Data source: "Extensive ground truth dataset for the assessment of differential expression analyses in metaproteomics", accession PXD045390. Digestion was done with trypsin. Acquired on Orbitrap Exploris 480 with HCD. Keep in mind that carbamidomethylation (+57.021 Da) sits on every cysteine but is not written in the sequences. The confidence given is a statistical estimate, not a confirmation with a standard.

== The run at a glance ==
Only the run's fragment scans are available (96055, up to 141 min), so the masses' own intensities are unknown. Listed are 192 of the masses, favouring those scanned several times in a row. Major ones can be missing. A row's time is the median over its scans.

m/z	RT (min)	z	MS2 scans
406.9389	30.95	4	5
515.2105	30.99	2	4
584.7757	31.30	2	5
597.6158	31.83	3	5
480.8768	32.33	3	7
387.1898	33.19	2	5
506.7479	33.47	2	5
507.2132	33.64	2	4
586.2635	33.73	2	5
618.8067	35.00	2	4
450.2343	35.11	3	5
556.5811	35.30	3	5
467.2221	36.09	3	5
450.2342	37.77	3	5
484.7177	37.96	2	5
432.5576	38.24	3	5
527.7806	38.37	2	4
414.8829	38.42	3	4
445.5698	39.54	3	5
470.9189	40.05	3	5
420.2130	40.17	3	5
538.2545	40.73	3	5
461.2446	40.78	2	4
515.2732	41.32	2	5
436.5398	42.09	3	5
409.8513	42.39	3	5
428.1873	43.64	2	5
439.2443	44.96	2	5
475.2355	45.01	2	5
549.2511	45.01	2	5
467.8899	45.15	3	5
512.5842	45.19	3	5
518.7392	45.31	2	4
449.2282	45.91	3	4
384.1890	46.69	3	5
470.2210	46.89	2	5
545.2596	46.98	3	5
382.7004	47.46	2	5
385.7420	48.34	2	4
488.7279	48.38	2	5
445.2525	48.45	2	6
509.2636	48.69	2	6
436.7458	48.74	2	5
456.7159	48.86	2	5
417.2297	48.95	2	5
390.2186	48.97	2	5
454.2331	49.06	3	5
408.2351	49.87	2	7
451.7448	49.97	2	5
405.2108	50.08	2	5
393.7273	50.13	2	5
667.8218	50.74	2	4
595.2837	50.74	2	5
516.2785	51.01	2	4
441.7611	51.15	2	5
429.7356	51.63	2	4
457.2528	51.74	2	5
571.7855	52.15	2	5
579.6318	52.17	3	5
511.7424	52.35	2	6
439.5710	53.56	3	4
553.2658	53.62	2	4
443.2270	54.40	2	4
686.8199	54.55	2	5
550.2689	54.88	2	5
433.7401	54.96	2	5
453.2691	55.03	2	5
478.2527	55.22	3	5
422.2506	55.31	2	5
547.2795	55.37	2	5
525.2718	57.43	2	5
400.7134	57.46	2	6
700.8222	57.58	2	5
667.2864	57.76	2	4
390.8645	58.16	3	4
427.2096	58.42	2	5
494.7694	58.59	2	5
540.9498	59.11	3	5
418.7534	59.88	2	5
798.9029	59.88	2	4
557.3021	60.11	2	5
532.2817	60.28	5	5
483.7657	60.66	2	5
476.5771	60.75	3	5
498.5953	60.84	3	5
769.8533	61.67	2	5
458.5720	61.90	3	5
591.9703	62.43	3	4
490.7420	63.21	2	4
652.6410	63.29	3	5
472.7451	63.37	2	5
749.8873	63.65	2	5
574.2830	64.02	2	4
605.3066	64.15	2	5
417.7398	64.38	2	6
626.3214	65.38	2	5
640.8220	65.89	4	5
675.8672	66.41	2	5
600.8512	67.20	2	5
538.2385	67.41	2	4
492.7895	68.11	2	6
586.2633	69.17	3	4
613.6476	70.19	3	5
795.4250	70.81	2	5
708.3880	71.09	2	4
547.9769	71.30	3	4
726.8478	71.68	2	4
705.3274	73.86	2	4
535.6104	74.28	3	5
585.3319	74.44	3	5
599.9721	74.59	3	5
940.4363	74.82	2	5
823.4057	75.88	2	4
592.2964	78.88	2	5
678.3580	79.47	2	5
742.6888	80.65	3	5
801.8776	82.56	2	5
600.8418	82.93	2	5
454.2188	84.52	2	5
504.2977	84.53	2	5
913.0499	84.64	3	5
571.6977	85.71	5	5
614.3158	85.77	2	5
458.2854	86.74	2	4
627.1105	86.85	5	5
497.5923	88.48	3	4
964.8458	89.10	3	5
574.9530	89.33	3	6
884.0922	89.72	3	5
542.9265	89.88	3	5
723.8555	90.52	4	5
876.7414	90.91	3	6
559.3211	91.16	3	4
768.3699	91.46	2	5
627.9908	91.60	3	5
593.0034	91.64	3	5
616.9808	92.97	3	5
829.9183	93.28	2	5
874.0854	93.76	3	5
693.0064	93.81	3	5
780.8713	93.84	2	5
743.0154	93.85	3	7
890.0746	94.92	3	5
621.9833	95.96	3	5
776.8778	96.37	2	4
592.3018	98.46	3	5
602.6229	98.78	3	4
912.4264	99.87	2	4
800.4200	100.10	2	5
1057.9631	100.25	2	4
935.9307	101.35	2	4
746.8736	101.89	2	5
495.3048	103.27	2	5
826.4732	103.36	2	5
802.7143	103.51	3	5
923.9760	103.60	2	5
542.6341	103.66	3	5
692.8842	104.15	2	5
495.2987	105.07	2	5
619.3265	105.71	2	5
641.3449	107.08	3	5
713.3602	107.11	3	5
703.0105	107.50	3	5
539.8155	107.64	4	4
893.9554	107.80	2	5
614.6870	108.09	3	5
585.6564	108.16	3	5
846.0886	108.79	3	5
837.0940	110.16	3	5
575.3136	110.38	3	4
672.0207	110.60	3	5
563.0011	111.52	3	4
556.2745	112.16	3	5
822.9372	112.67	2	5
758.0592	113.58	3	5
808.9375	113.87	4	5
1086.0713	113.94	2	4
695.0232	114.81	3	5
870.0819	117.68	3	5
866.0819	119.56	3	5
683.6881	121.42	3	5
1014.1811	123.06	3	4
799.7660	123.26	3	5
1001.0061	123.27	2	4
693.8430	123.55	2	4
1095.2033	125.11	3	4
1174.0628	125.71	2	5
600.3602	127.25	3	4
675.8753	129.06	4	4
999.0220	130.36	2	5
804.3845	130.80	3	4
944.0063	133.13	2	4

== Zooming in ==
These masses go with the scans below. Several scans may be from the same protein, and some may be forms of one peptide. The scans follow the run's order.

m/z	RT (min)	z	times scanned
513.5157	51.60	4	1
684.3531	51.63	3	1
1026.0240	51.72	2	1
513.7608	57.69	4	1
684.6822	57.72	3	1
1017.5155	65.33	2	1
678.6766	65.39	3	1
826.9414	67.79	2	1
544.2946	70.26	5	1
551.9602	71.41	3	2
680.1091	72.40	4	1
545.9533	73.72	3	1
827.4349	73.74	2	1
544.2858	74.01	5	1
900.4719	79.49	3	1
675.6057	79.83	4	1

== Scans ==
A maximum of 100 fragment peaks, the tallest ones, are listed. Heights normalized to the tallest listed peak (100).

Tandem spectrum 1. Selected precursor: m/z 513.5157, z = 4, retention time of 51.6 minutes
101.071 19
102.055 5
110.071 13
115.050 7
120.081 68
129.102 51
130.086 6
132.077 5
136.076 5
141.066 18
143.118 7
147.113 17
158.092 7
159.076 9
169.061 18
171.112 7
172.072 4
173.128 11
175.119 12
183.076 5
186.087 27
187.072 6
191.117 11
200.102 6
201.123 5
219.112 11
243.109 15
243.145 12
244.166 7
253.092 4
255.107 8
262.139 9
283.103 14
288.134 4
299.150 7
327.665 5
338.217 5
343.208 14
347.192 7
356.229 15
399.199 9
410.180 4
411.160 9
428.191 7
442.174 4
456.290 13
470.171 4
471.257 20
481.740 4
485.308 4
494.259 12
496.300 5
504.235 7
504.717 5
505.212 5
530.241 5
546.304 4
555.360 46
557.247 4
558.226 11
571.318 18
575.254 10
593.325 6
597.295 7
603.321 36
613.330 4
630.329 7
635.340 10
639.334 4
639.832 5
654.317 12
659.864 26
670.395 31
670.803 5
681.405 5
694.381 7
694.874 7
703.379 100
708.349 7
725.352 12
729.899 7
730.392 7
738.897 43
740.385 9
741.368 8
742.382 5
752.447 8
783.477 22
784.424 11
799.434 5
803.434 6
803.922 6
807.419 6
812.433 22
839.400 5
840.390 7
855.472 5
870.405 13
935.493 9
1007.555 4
Explained peaks: 703.38 = y(13)^2+ | 120.08 = immonium F | 129.10 = y(1)-18 | 738.90 = y(14)^2+ | 603.32 = y(11)^2+ | 186.09 = b(2) | 659.86 = y(12)^2+ | 812.43 = y(15)^2+ | 101.07 = immonium Q | 141.07 = internal AS-18 | 169.06 = b(2)-17 | 147.11 = y(1) | 243.11 = b(3) | 283.10 = b(4)-17 | 110.07 = immonium H | 725.35 = y(7) | 654.32 = y(6) | 219.11 = internal FA | 558.23 = b(6)-17 | 191.12 = internal FA-28 | 173.13 = internal SI-28 | 575.25 = b(6) | 262.14 = y(2) | 935.49 = y(9) | 159.08 = internal AS | 411.16 = b(5)-17 | 399.20 = y(3) | 597.30 = y(5) | 694.38 = y(13)-18^2+ | 730.39 = y(14)-17^2+ | 694.87 = y(13)-17^2+ | 428.19 = b(5) | 158.09 = a(2) | 729.90 = y(14)-18^2+ | 115.05 = internal GG | 299.15 = y(5)^2+ | 200.10 = y(3)^2+ | 130.09 = y(1)-17 | 803.43 = y(15)-18^2+ | 803.92 = y(15)-17^2+ | 201.12 = internal SI | 327.67 = y(6)^2+ | 557.25 = b(6)-18 | 253.09 = internal HD | 410.18 = b(5)-18 | 172.07 = internal NG | 546.30 = y(10)^2+
Rank 1: ANGGQFASINRPIAGPTHDK, probability 0.99
Protein: Glutathione S-transferase (pRL90186, Q1M924, Rhizobium johnstonii)
Probably co-isolated: GRNPSTGAEVDIPAR, 3+, precursor 513.93. Ions: 175.12 = y(1) | 343.21 = y(3) | 456.29 = y(4) | 571.32 = y(5) | 741.37 = b(8) | 799.43 = y(7) | 870.41 = b(9)

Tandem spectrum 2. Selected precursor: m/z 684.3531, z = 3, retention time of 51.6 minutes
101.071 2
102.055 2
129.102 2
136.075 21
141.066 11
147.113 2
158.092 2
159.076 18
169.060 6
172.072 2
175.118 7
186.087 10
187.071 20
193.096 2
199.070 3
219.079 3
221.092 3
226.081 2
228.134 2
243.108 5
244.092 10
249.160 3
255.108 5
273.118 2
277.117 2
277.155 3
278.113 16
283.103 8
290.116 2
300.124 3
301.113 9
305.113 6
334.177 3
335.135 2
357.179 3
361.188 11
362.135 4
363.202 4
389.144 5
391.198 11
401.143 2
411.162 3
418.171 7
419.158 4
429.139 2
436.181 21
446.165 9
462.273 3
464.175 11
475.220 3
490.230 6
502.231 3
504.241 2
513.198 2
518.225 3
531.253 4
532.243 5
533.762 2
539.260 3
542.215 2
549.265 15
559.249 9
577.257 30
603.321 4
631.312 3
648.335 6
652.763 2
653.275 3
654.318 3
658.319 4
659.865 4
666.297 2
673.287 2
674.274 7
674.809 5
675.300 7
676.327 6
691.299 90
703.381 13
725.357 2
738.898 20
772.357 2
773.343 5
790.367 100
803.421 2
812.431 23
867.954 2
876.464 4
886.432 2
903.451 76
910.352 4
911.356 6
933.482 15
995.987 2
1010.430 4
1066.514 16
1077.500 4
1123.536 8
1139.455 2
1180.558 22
The same neutral mass as scan 1, in a different charge state and at about the same time. The peaks in common include that scan's y(1), y(6), y(7), y(11)^2+, y(12)^2+, y(13)^2+, y(14)^2+ and y(15)^2+.
Explained peaks: 812.43 = y(15)^2+ | 738.90 = y(14)^2+ | 933.48 = y(18)^2+ | 703.38 = y(13)^2+ | 186.09 = b(2) | 283.10 = b(4)-17 | 169.06 = b(2)-17 | 243.11 = b(3) | 603.32 = y(11)^2+ | 876.46 = y(16)^2+ | 659.87 = y(12)^2+ | 654.32 = y(6) | 411.16 = b(5)-17 | 867.95 = y(16)-17^2+ | 725.36 = y(7) | 101.07 = immonium Q | 226.08 = b(3)-17 | 129.10 = y(1)-18 | 158.09 = a(2) | 147.11 = y(1) | 803.42 = y(15)-18^2+
Rank 1: ANGGQFASINRPIAGPTHDK, probability 0.99
Protein: Glutathione S-transferase (pRL90186, Q1M924, Rhizobium johnstonii)
Probably co-isolated: GEGGYLVNSEGER, 2+, precursor 683.81. Ions: 175.12 = y(1) | 187.07 = b(2) | 244.09 = b(3) | 301.11 = b(4) | 464.18 = b(5) | 577.26 = b(6) | 676.33 = b(7) | 691.30 = y(6) | 790.37 = b(8) | 903.45 = y(8) | 1066.51 = y(9) | 1123.54 = y(10) | 1180.56 = y(11)

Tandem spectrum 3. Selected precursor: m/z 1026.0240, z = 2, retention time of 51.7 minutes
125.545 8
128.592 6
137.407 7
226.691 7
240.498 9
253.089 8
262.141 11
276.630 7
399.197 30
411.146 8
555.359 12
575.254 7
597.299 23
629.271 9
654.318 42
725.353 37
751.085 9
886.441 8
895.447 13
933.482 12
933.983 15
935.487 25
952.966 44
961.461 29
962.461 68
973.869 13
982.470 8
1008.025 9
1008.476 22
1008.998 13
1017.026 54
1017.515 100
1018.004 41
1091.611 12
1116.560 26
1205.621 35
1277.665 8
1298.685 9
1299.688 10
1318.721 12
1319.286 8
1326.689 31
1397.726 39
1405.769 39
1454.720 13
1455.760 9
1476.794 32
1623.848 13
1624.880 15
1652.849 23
The same neutral mass as scan 1, at another charge and at about the same time. Recurring here: that scan's b(6), y(2), y(3), y(5), y(6), y(7) and y(9).
Explained peaks: 1017.52 = precursor-17^2+ | 1017.03 = precursor-18^2+ | 952.97 = b(19)^2+ | 654.32 = y(6) | 1405.77 = y(13) | 1397.73 = b(14) | 725.35 = y(7) | 1205.62 = y(11) | 1476.79 = y(14) | 1326.69 = b(13) | 399.20 = y(3) | 1116.56 = b(11) | 935.49 = y(9) | 597.30 = y(5) | 1652.85 = b(17) | 933.98 = y(18)^2+ 13C | 1623.85 = y(15) | 895.45 = b(18)^2+ | 1318.72 = y(12) | 933.48 = y(18)^2+ | 1091.61 = y(10) | 262.14 = y(2) | 629.27 = b(7)-17 | 886.44 = b(18)-18^2+ | 575.25 = b(6)
Rank 1: ANGGQFASINRPIAGPTHDK, probability 0.99
Protein: Glutathione S-transferase (pRL90186, Q1M924, Rhizobium johnstonii)

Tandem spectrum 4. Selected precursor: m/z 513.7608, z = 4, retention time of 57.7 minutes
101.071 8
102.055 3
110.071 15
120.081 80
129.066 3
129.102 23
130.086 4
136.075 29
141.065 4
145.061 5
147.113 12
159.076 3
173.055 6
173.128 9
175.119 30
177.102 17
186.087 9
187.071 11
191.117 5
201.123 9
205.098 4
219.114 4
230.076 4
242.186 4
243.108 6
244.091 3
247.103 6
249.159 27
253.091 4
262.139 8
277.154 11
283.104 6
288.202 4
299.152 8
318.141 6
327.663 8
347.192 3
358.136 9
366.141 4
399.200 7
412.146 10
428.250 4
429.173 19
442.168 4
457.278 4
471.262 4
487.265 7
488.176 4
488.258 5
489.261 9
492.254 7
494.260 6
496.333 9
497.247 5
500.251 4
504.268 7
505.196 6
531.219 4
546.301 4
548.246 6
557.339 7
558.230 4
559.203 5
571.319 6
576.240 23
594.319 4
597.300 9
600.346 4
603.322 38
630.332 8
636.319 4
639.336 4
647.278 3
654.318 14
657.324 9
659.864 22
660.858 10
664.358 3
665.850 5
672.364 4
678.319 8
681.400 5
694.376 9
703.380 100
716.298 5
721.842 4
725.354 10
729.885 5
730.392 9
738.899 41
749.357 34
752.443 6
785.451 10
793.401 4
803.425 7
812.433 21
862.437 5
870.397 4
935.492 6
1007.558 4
Compared with scan 2, the neutral mass is about 0.98 Da heavier. Recurring here: scan 2's y(1), y(6), y(7), y(11)^2+, y(12)^2+, y(13)^2+, y(14)^2+ and y(15)^2+. Moved by the same mass: that scan's b(3) to 244.09.
Explained peaks: 703.38 = y(13)^2+ | 120.08 = immonium F | 738.90 = y(14)^2+ | 603.32 = y(11)^2+ | 576.24 = b(6) | 129.10 = y(1)-18 | 659.86 = y(12)^2+ | 812.43 = y(15)^2+ | 429.17 = b(5) | 110.07 = immonium H | 654.32 = y(6) | 147.11 = y(1) | 187.07 = b(2) | 412.15 = b(5)-17 | 725.35 = y(7) | 694.38 = y(13)-18^2+ | 730.39 = y(14)-17^2+ | 597.30 = y(5) | 201.12 = internal SI | 358.14 = internal N[Deamidated]GGQ | 173.13 = internal SI-28 | 186.09 = internal GQ | 262.14 = y(2) | 101.07 = immonium Q | 299.15 = y(5)^2+ | 327.66 = y(6)^2+ | 803.43 = y(15)-18^2+ | 399.20 = y(3) | 935.49 = y(9) | 173.06 = internal N[Deamidated]G | 243.11 = internal GGQ | 548.25 = a(6) | 283.10 = b(4)-18 | 716.30 = b(8)-18 | 191.12 = internal FA-28 | 145.06 = internal N[Deamidated]G-28 | 558.23 = b(6)-18 | 130.09 = y(1)-17 | 500.25 = y(4) | 219.11 = internal FA | 230.08 = internal N[Deamidated]GG | 253.09 = internal HD | 546.30 = y(10)^2+ | 594.32 = y(11)-18^2+ | 129.07 = internal AG | 159.08 = a(2) | 647.28 = b(7) | 244.09 = b(3)
Rank 1: AN[Deamidated]GGQFASINRPIAGPTHDK, probability 0.95
Protein: Glutathione S-transferase (pRL90186, Q1M924, Rhizobium johnstonii)

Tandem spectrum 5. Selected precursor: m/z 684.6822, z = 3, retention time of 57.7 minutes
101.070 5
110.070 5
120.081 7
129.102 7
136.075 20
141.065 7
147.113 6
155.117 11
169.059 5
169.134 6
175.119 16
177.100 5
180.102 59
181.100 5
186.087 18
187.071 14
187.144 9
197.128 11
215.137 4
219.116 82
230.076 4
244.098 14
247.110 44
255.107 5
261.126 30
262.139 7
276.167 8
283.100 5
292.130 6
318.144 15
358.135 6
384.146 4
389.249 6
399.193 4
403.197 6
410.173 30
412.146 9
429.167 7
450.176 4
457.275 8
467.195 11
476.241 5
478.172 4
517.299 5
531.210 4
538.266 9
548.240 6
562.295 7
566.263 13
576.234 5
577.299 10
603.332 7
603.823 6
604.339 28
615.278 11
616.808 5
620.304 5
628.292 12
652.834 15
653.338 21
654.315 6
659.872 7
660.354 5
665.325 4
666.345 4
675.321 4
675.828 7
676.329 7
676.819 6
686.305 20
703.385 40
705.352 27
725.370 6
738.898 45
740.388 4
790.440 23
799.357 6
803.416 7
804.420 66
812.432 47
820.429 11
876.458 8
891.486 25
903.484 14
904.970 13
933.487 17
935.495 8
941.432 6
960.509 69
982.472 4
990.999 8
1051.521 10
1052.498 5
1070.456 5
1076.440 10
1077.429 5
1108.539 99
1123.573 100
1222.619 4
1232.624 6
The same neutral mass as scan 4, in a different charge state and at about the same time. Recurring here: scan 4's y(6), y(7), y(9), y(11)^2+, y(12)^2+, y(13)^2+, y(14)^2+ and y(15)^2+.
Explained peaks: 812.43 = y(15)^2+ | 738.90 = y(14)^2+ | 703.39 = y(13)^2+ | 933.49 = y(18)^2+ | 187.07 = b(2) | 904.97 = y(17)^2+ | 820.43 = y(8)-18 | 412.15 = b(5)-17 | 876.46 = y(16)^2+ | 935.50 = y(9) | 991.00 = y(19)^2+ | 659.87 = y(12)^2+ | 803.42 = y(15)-18^2+ | 429.17 = b(5) | 129.10 = y(1)-18 | 603.33 = y(11)^2+ | 120.08 = immonium F | 262.14 = y(2) | 654.32 = y(6) | 358.14 = internal N[Deamidated]GGQ | 725.37 = y(7) | 147.11 = y(1) | 283.10 = b(4)-18 | 110.07 = immonium H | 101.07 = immonium Q | 576.23 = b(6) | 169.06 = b(2)-18 | 399.19 = y(3) | 230.08 = internal N[Deamidated]GG | 982.47 = y(19)-17^2+
Rank 1: AN[Deamidated]GGQFASINRPIAGPTHDK, probability 0.98
Protein: Glutathione S-transferase (pRL90186, Q1M924, Rhizobium johnstonii)

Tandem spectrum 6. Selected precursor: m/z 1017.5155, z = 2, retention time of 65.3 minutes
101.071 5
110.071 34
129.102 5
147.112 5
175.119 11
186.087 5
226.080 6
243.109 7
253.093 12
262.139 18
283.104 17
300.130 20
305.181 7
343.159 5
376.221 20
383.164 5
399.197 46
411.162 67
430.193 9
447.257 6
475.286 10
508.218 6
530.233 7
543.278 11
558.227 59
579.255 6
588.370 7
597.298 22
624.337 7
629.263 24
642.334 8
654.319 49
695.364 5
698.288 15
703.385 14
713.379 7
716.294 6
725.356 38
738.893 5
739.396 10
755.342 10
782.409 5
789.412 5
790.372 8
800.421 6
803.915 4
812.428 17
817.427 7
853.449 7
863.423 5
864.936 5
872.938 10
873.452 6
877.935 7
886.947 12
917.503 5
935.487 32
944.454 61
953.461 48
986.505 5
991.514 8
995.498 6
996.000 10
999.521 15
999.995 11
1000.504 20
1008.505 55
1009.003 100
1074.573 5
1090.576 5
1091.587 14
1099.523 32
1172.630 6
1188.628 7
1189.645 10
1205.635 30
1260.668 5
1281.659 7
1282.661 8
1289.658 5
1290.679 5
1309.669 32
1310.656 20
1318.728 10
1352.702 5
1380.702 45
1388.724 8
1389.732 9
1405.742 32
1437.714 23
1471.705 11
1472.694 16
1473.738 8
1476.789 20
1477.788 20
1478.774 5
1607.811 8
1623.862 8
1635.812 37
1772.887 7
Compared with scan 3, this peptide measures about 17.02 Da lighter. Shared peaks include scan 3's y(7), y(9), y(10), y(11), y(12), y(13), y(14) and y(15). Moved by the same mass: that scan's b(6) to 558.23, b(11) to 1099.52, b(13) to 1309.67, b(14) to 1380.70, b(17) to 1635.81.
Explained peaks: 1009.00 = precursor-17^2+ | 411.16 = b(5) | 944.45 = b(19)^2+ | 558.23 = b(6) | 1008.51 = precursor-18^2+ | 654.32 = y(6) | 399.20 = y(3) | 1380.70 = b(14) | 725.36 = y(7) | 1635.81 = b(17) | 110.07 = immonium H | 1099.52 = b(11) | 1405.74 = y(13) | 1309.67 = b(13) | 935.49 = y(9) | 1205.64 = y(11) | 629.26 = b(7) | 1437.71 = b(15) | 597.30 = y(5) | 1477.79 = y(14) 13C | 1476.79 = y(14) | 300.13 = b(4) | 262.14 = y(2) | 283.10 = b(4)-17 | 812.43 = y(15)^2+ | 698.29 = b(8)-18 | 703.39 = y(13)^2+ | 1091.59 = y(10) | 886.95 = b(18)^2+ | 253.09 = internal HD | 1318.73 = y(12) | 739.40 = y(14)^2+ 13C | 1389.73 = y(13)-17 13C | 1623.86 = y(15) | 1388.72 = y(13)-17 | 1282.66 = a(13) 13C | 877.94 = b(18)-18^2+ | 530.23 = a(6) | 1281.66 = a(13) | 1772.89 = b(18) | 243.11 = b(3) | 1188.63 = y(11)-17 | 716.29 = b(8) | 226.08 = b(3)-17 | 738.89 = y(14)^2+ | 1352.70 = a(14) | 129.10 = y(1)-18 | 383.16 = a(5) | 1074.57 = y(10)-17 | 186.09 = b(2) | 147.11 = y(1) | 803.92 = y(15)-17^2+
Rank 1: ANGGQ[Ammonia-loss]FASINRPIAGPTHDK, probability 0.80; else AN[Ammonia-loss]GGQFASINRPIAGPTHDK, probability 0.05
Too few site-determining ions to place the modification firmly.
Protein: Glutathione S-transferase (pRL90186, Q1M924, Rhizobium johnstonii)

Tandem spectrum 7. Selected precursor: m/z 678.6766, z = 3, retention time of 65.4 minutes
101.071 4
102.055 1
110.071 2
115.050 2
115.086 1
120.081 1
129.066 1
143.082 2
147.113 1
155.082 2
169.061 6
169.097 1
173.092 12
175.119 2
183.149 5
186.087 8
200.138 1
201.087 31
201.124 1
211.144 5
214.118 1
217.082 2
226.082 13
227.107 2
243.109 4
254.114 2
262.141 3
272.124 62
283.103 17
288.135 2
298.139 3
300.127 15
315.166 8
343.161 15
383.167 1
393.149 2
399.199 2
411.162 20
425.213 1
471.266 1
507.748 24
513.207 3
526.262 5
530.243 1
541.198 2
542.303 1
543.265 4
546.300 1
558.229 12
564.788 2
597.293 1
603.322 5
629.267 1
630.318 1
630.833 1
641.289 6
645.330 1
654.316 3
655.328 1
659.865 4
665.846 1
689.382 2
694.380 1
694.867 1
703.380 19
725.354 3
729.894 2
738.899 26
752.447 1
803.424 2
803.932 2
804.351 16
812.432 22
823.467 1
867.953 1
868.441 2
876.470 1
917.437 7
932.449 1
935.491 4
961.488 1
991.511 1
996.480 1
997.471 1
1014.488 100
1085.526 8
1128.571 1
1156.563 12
Explained peaks: none made
Rank 1: unidentified

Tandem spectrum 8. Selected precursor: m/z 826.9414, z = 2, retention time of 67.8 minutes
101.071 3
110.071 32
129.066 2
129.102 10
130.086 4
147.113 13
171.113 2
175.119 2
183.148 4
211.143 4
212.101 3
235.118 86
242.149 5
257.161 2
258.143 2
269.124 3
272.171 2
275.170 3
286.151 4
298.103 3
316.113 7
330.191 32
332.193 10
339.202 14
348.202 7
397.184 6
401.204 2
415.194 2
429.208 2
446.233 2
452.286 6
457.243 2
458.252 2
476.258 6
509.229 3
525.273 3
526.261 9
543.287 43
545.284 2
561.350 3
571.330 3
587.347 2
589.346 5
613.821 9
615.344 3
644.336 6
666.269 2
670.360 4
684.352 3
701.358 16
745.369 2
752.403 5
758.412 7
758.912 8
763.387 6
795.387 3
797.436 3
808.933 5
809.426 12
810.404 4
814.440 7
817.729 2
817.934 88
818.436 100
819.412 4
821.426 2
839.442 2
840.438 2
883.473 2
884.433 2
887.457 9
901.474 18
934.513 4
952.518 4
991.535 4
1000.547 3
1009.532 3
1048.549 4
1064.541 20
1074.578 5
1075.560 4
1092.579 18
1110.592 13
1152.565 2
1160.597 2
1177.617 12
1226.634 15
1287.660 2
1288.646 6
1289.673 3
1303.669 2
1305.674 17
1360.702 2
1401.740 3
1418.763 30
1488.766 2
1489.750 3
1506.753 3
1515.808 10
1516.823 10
Explained peaks: 818.44 = precursor-17^2+ | 817.93 = precursor-18^2+ | 235.12 = b(2) | 543.29 = y(5) | 330.19 = b(3)-18 | 110.07 = immonium H | 1418.76 = y(13) | 1064.54 = y(10) | 901.47 = y(9) | 1092.58 = b(10)-18 | 1305.67 = y(12) | 701.36 = y(7) | 339.20 = internal PLQ | 1110.59 = b(10) | 147.11 = y(1) | 1177.62 = y(11) | 332.19 = y(3) | 1516.82 = y(14) 13C | 1515.81 = y(14) | 129.10 = y(1)-18 | 526.26 = y(5)-17 | 758.91 = y(14)^2+ 13C | 758.41 = y(14)^2+ | 814.44 = y(8) | 348.20 = b(3) | 397.18 = internal PNGQ | 644.34 = y(6) | 476.26 = b(4) | 1288.65 = y(12)-17 | 452.29 = internal PLQL | 589.35 = b(5) | 242.15 = internal LQ | 752.40 = b(6) | 952.52 = b(8) | 183.15 = internal PL-28 | 934.51 = b(8)-18 | 991.54 = b(9)-18 | 211.14 = internal PL | 130.09 = y(1)-17 | 269.12 = internal PNG | 571.33 = b(5)-18 | 1009.53 = b(9) | 275.17 = y(2) | 101.07 = immonium Q | 1489.75 = b(14)-17 | 615.34 = internal PLQLY | 1401.74 = y(13)-17 | 1506.75 = b(14) | 561.35 = a(5) | 212.10 = internal PN | 1360.70 = b(13)-18 | 429.21 = y(4)-17 | 821.43 = b(7)-18 | 458.25 = b(4)-18 | 1303.67 = b(12)-18 | 257.16 = y(2)-18 | 446.23 = y(4) | 1488.77 = b(14)-18 | 745.37 = b(14)-17^2+ | 258.14 = y(2)-17 | 1160.60 = y(11)-17 | 840.44 = b(7) 13C | 1287.66 = y(12)-18 | 883.47 = y(9)-18 | 839.44 = b(7) | 884.43 = y(9)-17 | 171.11 = internal LG
Rank 1: HPLQLYSLGTPNGQK, probability 0.99
Protein: Glutathione S-transferase (pRL90186, Q1M924, Rhizobium johnstonii)

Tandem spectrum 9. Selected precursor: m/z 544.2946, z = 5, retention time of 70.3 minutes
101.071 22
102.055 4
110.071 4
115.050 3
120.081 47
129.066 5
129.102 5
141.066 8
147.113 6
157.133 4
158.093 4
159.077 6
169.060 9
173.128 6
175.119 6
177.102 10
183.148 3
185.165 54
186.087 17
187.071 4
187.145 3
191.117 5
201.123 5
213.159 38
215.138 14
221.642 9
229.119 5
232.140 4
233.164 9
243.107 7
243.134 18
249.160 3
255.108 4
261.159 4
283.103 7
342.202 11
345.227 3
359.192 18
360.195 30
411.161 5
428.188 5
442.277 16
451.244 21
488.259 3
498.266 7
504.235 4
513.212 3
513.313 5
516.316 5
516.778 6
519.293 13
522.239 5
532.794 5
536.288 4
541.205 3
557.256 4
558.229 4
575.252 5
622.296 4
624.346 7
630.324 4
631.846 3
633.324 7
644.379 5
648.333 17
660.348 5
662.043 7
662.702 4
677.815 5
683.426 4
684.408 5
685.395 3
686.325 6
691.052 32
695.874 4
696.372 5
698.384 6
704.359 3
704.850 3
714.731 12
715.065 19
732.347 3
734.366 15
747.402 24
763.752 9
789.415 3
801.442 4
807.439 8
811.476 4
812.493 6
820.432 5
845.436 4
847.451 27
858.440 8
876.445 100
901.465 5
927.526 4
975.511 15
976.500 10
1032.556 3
Explained peaks: 120.08 = immonium F | 691.05 = y(19)^3+ | 101.07 = immonium Q | 715.07 = y(20)^3+ 13C | 186.09 = b(2) | 442.28 = y(4) | 714.73 = y(20)^3+ | 221.64 = y(4)^2+ | 169.06 = b(2)-17 | 763.75 = y(21)^3+ | 662.04 = y(18)^3+ | 243.11 = b(3) | 624.35 = y(17)^3+ | 283.10 = b(4)-17 | 812.49 = y(7) | 175.12 = y(1) | 575.25 = b(6) | 532.79 = y(9)^2+ | 428.19 = b(5) | 684.41 = y(6) | 696.37 = y(13)^2+ 13C | 411.16 = b(5)-17 | 110.07 = immonium H | 558.23 = b(6)-17 | 927.53 = y(8) | 232.14 = y(2) | 158.09 = a(2) | 102.06 = immonium E | 695.87 = y(13)^2+ | 631.85 = y(11)^2+ | 345.23 = y(3)
Rank 1: ANGGQFASINRPIAGPTHDKELPIGR selected as M+1, probability 0.95
Protein: Glutathione S-transferase (pRL90186, Q1M924, Rhizobium johnstonii)

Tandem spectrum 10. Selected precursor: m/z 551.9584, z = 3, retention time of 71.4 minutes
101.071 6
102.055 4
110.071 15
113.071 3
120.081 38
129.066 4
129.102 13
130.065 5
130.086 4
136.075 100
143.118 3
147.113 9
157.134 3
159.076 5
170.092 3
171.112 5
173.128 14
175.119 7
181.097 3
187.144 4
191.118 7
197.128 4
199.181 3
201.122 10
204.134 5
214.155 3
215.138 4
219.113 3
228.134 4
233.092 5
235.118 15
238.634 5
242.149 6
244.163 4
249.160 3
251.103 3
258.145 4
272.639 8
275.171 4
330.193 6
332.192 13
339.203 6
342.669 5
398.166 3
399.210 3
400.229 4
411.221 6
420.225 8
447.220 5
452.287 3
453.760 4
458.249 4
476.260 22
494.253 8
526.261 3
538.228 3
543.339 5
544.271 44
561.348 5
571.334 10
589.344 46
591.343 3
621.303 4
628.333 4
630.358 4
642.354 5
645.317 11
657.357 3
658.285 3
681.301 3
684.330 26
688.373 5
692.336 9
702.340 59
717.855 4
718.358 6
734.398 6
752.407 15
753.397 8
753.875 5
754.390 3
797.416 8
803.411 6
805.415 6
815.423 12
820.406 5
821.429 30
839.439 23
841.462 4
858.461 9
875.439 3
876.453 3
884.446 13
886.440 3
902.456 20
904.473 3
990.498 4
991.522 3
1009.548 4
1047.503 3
Against scan 8, the neutral mass is about 0.99 Da heavier. The peaks in common include scan 8's b(4), b(5), b(6), b(7), b(9), y(1), y(2) and y(3). Moved by the same mass: that scan's y(4) to 447.22, y(5) to 544.27, y(6) to 645.32, y(7) to 702.34, y(8) to 815.42.
Explained peaks: 136.08 = immonium Y | 702.34 = y(7) | 589.34 = b(5) | 544.27 = y(5) | 821.43 = b(7)-18 | 684.33 = y(7)-18 | 839.44 = b(7) | 476.26 = b(4) | 902.46 = y(9) | 752.41 = b(6) | 110.07 = immonium H | 235.12 = b(2) | 173.13 = internal SL-28 | 884.45 = y(9)-18 | 129.10 = y(1)-18 | 332.19 = y(3) | 815.42 = y(8) | 645.32 = y(6) | 201.12 = internal SL | 571.33 = b(5)-18 | 147.11 = y(1) | 272.64 = y(5)^2+ | 797.42 = y(8)-18 | 420.23 = b(7)^2+ | 411.22 = b(7)-18^2+ | 339.20 = internal PLQ | 242.15 = internal LQ | 101.07 = immonium Q | 330.19 = b(3)-18 | 734.40 = b(6)-18 | 561.35 = a(5) | 342.67 = y(7)-18^2+ | 447.22 = y(4) | 233.09 = internal YS-18 | 238.63 = b(4)^2+ | 159.08 = internal GT | 171.11 = internal LG | 458.25 = b(4)-18 | 258.15 = y(2)-17 | 1009.55 = b(9) | 275.17 = y(2) | 130.09 = y(1)-17 | 398.17 = internal PN[Deamidated]GQ | 452.29 = internal PLQL | 214.16 = internal LQ-28 | 251.10 = internal YS | 143.12 = internal LG-28 | 399.21 = y(8)-18^2+ | 1047.50 = y(10)-18
Rank 1: HPLQLYSLGTPN[Deamidated]GQK, probability 0.99
Protein: Glutathione S-transferase (pRL90186, Q1M924, Rhizobium johnstonii)

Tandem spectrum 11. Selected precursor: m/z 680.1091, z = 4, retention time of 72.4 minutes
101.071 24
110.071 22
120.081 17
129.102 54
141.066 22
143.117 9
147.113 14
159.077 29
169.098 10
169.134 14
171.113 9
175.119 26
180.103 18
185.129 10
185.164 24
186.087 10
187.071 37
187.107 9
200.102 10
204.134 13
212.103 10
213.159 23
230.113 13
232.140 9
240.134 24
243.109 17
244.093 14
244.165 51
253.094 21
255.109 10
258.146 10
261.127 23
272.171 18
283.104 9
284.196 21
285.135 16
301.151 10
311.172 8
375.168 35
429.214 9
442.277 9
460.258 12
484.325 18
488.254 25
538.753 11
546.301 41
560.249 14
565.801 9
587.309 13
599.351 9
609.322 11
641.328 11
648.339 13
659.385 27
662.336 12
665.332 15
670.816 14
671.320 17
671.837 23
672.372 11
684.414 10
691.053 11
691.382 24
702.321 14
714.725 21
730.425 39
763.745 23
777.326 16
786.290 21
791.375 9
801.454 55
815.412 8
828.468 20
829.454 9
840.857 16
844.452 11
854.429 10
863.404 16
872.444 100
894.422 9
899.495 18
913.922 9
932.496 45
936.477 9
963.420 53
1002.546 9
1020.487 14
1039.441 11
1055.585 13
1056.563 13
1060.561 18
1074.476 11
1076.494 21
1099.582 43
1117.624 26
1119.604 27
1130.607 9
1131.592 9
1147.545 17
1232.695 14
Explained peaks: 187.07 = b(2) | 159.08 = a(2) | 175.12 = y(1) | 101.07 = immonium Q | 691.38 = y(19)^3+ 13C | 763.75 = y(21)^3+ | 110.07 = immonium H | 714.73 = y(20)^3+ | 120.08 = immonium F | 244.09 = b(3) | 844.45 = y(24)^3+ | 691.05 = y(19)^3+ | 283.10 = b(4)-18 | 232.14 = y(2) | 442.28 = y(4)
Rank 1: AN[Deamidated]GGQFASINRPIAGPTHDKELPIGR, probability 0.45
Protein: Glutathione S-transferase (pRL90186, Q1M924, Rhizobium johnstonii), if the peptide is right

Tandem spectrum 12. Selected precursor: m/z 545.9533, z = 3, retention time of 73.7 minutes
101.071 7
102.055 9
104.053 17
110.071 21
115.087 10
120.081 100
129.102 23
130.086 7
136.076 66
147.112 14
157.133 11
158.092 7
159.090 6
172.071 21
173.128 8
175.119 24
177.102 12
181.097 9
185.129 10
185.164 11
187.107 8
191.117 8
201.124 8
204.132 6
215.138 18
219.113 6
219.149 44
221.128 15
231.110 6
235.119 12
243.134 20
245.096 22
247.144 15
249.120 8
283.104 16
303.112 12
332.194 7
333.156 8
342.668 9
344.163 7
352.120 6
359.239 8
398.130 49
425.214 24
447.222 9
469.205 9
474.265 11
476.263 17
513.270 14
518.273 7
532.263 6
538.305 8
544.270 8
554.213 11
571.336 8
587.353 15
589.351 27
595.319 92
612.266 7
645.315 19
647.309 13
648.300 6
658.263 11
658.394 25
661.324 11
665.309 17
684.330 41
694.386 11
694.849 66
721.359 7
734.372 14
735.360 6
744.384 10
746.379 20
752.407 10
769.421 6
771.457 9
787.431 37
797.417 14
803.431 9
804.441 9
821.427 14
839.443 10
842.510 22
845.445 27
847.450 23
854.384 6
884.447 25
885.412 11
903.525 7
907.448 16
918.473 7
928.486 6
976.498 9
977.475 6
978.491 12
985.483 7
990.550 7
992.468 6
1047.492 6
Compared with scan 8, this peptide measures about 17.03 Da lighter. The peaks in common include scan 8's b(2), b(4), b(5), b(6), b(7), y(1) and y(3). Moved by the same mass: that scan's y(7) to 684.33, y(8) to 797.42, y(9) to 884.45.
Explained peaks: 595.32 = b(11)-18^2+ | 136.08 = immonium Y | 684.33 = y(7) | 589.35 = b(5) | 884.45 = y(9) | 129.10 = y(1)-18 | 110.07 = immonium H | 476.26 = b(4) | 283.10 = internal N[Ammonia-loss]GQ | 797.42 = y(8) | 821.43 = b(7)-18 | 147.11 = y(1) | 235.12 = b(2) | 752.41 = b(6) | 839.44 = b(7) | 342.67 = y(7)^2+ | 571.34 = b(5)-18 | 332.19 = y(3) | 101.07 = immonium Q | 130.09 = y(1)-17
Rank 1: HPLQLYSLGTPN[Ammonia-loss]GQK, probability 0.70
Protein: Glutathione S-transferase (pRL90186, Q1M924, Rhizobium johnstonii), if the peptide is right

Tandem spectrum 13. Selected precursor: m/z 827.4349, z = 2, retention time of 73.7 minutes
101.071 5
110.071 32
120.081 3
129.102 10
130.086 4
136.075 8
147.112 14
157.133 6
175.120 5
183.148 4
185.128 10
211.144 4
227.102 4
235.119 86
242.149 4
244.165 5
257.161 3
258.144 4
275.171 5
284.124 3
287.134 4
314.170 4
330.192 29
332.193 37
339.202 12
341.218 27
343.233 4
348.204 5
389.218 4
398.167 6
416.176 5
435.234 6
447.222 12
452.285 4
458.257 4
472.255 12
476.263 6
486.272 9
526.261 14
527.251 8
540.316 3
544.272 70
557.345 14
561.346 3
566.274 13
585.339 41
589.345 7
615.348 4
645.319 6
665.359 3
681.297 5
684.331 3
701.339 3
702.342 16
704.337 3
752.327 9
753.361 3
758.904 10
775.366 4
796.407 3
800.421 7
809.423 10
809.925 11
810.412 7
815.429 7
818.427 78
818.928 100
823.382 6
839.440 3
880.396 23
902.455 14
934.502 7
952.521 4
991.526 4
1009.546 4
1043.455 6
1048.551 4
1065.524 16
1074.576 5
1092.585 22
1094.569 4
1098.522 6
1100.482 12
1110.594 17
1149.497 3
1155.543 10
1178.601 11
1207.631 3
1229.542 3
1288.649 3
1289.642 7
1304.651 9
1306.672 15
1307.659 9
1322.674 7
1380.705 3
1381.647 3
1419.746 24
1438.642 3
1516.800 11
Same neutral mass as scan 10, at another charge, but 2 min later. Recurring here: that scan's y(2), y(3), y(4), y(5), y(6), y(7), y(8) and y(9).
Explained peaks: 818.93 = precursor-18^2+ 13C | 235.12 = b(2) | 818.43 = precursor-18^2+ | 544.27 = y(5) | 332.19 = y(3) | 110.07 = immonium H | 330.19 = b(3)-18 | 1419.75 = y(13) | 1092.59 = b(10)-18 | 1110.59 = b(10) | 702.34 = y(7) | 1065.52 = y(10) | 1306.67 = y(12) | 902.46 = y(9) | 147.11 = y(1) | 339.20 = internal PLQ | 447.22 = y(4) | 1178.60 = y(11) | 1516.80 = y(14) | 129.10 = y(1)-18 | 758.90 = y(14)^2+ | 1304.65 = b(12)-18 | 527.25 = y(5)-17 | 136.08 = immonium Y | 1322.67 = b(12) | 815.43 = y(8) | 589.35 = b(5) | 1289.64 = y(12)-17 | 645.32 = y(6) | 476.26 = b(4) | 398.17 = internal PN[Deamidated]GQ | 348.20 = b(3) | 275.17 = y(2) | 101.07 = immonium Q | 211.14 = internal PL | 183.15 = internal PL-28 | 952.52 = b(8) | 258.14 = y(2)-17 | 1009.55 = b(9) | 452.29 = internal PLQL | 242.15 = internal LQ | 130.09 = y(1)-17 | 991.53 = b(9)-18 | 615.35 = internal PLQLY | 839.44 = b(7) | 684.33 = y(7)-18 | 257.16 = y(2)-18 | 1288.65 = y(12)-18
Rank 1: HPLQLYSLGTPN[Deamidated]GQK, probability 0.99
Protein: Glutathione S-transferase (pRL90186, Q1M924, Rhizobium johnstonii)

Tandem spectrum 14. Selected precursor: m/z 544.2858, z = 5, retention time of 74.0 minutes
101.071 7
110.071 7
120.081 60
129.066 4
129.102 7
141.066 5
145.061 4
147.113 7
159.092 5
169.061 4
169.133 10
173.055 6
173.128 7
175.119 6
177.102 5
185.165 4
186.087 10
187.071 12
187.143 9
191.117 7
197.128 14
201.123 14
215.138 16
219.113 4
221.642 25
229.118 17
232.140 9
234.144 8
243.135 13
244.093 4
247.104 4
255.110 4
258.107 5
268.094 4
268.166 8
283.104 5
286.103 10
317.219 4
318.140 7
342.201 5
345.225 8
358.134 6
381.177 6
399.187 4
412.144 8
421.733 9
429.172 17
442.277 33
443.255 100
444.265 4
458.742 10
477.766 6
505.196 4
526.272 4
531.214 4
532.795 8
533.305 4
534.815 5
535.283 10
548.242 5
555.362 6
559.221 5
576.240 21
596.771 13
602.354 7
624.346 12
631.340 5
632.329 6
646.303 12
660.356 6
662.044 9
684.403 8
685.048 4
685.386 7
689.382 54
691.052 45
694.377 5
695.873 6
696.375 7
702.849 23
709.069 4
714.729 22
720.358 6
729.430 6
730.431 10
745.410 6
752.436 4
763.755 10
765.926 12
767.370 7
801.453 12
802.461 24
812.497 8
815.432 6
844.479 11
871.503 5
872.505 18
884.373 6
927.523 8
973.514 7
Compared with scan 5, this peptide measures about 665.37 Da heavier. Shared peaks include that scan's b(2), b(5) and b(6). Moved by the same mass: scan 5's y(1) to 812.50 (y(7) here), y(2) to 927.52 (y(8) here).
Explained peaks: 120.08 = immonium F | 691.05 = y(19)^3+ | 442.28 = y(4) | 221.64 = y(4)^2+ | 714.73 = y(20)^3+ | 576.24 = b(6) | 429.17 = b(5) | 624.35 = y(17)^3+ | 187.07 = b(2) | 763.76 = y(21)^3+ | 662.04 = y(18)^3+ | 232.14 = y(2) | 412.14 = b(5)-17 | 532.80 = y(9)^2+ | 927.52 = y(8) | 684.40 = y(6) | 345.23 = y(3) | 812.50 = y(7) | 268.17 = internal PIG | 110.07 = immonium H | 101.07 = immonium Q | 696.38 = y(13)^2+ 13C | 660.36 = y(12)^2+ | 358.13 = internal N[Deamidated]GGQ | 695.87 = y(13)^2+ | 175.12 = y(1) | 555.36 = y(5) | 548.24 = a(6) | 283.10 = b(4)-18 | 169.06 = b(2)-18 | 244.09 = b(3)
Rank 1: AN[Deamidated]GGQFASINRPIAGPTHDKELPIGR, probability 0.90
Protein: Glutathione S-transferase (pRL90186, Q1M924, Rhizobium johnstonii)

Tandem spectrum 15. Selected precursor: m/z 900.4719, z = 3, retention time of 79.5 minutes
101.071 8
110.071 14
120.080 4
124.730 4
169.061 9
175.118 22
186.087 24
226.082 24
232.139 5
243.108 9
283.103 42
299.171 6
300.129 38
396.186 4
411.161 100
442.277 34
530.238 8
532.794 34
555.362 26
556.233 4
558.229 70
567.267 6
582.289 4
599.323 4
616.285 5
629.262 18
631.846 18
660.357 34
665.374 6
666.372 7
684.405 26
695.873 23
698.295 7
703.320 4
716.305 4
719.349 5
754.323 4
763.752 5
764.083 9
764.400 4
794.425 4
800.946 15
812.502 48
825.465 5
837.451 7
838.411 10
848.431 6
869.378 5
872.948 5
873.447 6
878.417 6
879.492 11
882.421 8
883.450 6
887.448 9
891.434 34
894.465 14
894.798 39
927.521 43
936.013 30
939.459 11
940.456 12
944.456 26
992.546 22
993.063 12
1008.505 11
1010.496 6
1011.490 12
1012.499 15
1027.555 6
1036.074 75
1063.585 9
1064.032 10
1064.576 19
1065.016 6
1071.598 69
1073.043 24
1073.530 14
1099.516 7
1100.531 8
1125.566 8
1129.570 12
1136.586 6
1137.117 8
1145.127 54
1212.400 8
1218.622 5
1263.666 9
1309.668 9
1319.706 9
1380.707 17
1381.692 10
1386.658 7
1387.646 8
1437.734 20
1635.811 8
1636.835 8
Explained peaks: none made
Rank 1: no peptide assigned

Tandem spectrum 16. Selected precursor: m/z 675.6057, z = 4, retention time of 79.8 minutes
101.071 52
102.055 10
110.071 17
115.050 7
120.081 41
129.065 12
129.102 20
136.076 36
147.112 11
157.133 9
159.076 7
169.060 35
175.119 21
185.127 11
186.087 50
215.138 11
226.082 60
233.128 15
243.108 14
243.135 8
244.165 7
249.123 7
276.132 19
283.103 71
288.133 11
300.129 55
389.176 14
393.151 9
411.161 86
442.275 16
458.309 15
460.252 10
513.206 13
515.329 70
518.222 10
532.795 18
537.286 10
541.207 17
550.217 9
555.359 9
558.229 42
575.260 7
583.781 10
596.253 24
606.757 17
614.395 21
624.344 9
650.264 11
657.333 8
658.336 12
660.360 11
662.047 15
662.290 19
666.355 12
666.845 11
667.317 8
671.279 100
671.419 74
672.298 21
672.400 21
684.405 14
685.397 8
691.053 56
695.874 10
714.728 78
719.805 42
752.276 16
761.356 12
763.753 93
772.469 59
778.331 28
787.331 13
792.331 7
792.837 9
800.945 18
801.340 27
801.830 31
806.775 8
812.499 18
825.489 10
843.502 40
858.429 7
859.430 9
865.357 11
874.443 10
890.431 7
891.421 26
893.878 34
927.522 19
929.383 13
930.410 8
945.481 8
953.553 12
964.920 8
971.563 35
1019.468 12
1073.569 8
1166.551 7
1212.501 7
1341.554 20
Explained peaks: none made
Rank 1: no peptide assigned

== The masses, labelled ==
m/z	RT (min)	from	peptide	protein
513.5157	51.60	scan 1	ANGGQFASINRPIAGPTHDK	Glutathione S-transferase (Q1M924)
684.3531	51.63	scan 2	ANGGQFASINRPIAGPTHDK	Glutathione S-transferase (Q1M924)
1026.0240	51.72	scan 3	ANGGQFASINRPIAGPTHDK	Glutathione S-transferase (Q1M924)
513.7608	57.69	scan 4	AN[Deamidated]GGQFASINRPIAGPTHDK	Glutathione S-transferase (Q1M924)
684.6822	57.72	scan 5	AN[Deamidated]GGQFASINRPIAGPTHDK	Glutathione S-transferase (Q1M924)
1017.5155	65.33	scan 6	ANGGQ[Ammonia-loss]FASINRPIAGPTHDK (site uncertain)	Glutathione S-transferase (Q1M924)
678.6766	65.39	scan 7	unlabelled	-
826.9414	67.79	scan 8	HPLQLYSLGTPNGQK	Glutathione S-transferase (Q1M924)
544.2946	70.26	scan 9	ANGGQFASINRPIAGPTHDKELPIGR selected as M+1	Glutathione S-transferase (Q1M924)
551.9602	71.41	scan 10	HPLQLYSLGTPN[Deamidated]GQK	Glutathione S-transferase (Q1M924)
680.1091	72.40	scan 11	AN[Deamidated]GGQFASINRPIAGPTHDKELPIGR (only a guess)	Glutathione S-transferase (Q1M924), if the peptide is right
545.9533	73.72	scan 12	HPLQLYSLGTPN[Ammonia-loss]GQK (uncertain)	Glutathione S-transferase (Q1M924), if the peptide is right
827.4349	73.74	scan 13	HPLQLYSLGTPN[Deamidated]GQK	Glutathione S-transferase (Q1M924)
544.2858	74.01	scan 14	AN[Deamidated]GGQFASINRPIAGPTHDKELPIGR	Glutathione S-transferase (Q1M924)
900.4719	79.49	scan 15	unlabelled	-
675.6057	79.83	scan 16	unlabelled	-

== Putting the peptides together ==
- Scans 1, 2, 3, 4, 5, 6, 8, 9, 10, 13 and 14: 3 peptides of Glutathione S-transferase (pRL90186, Q1M924, Rhizobium johnstonii). These scans cover residues 18-58 of its 291 residues. Scans 11 and 12 may belong here too.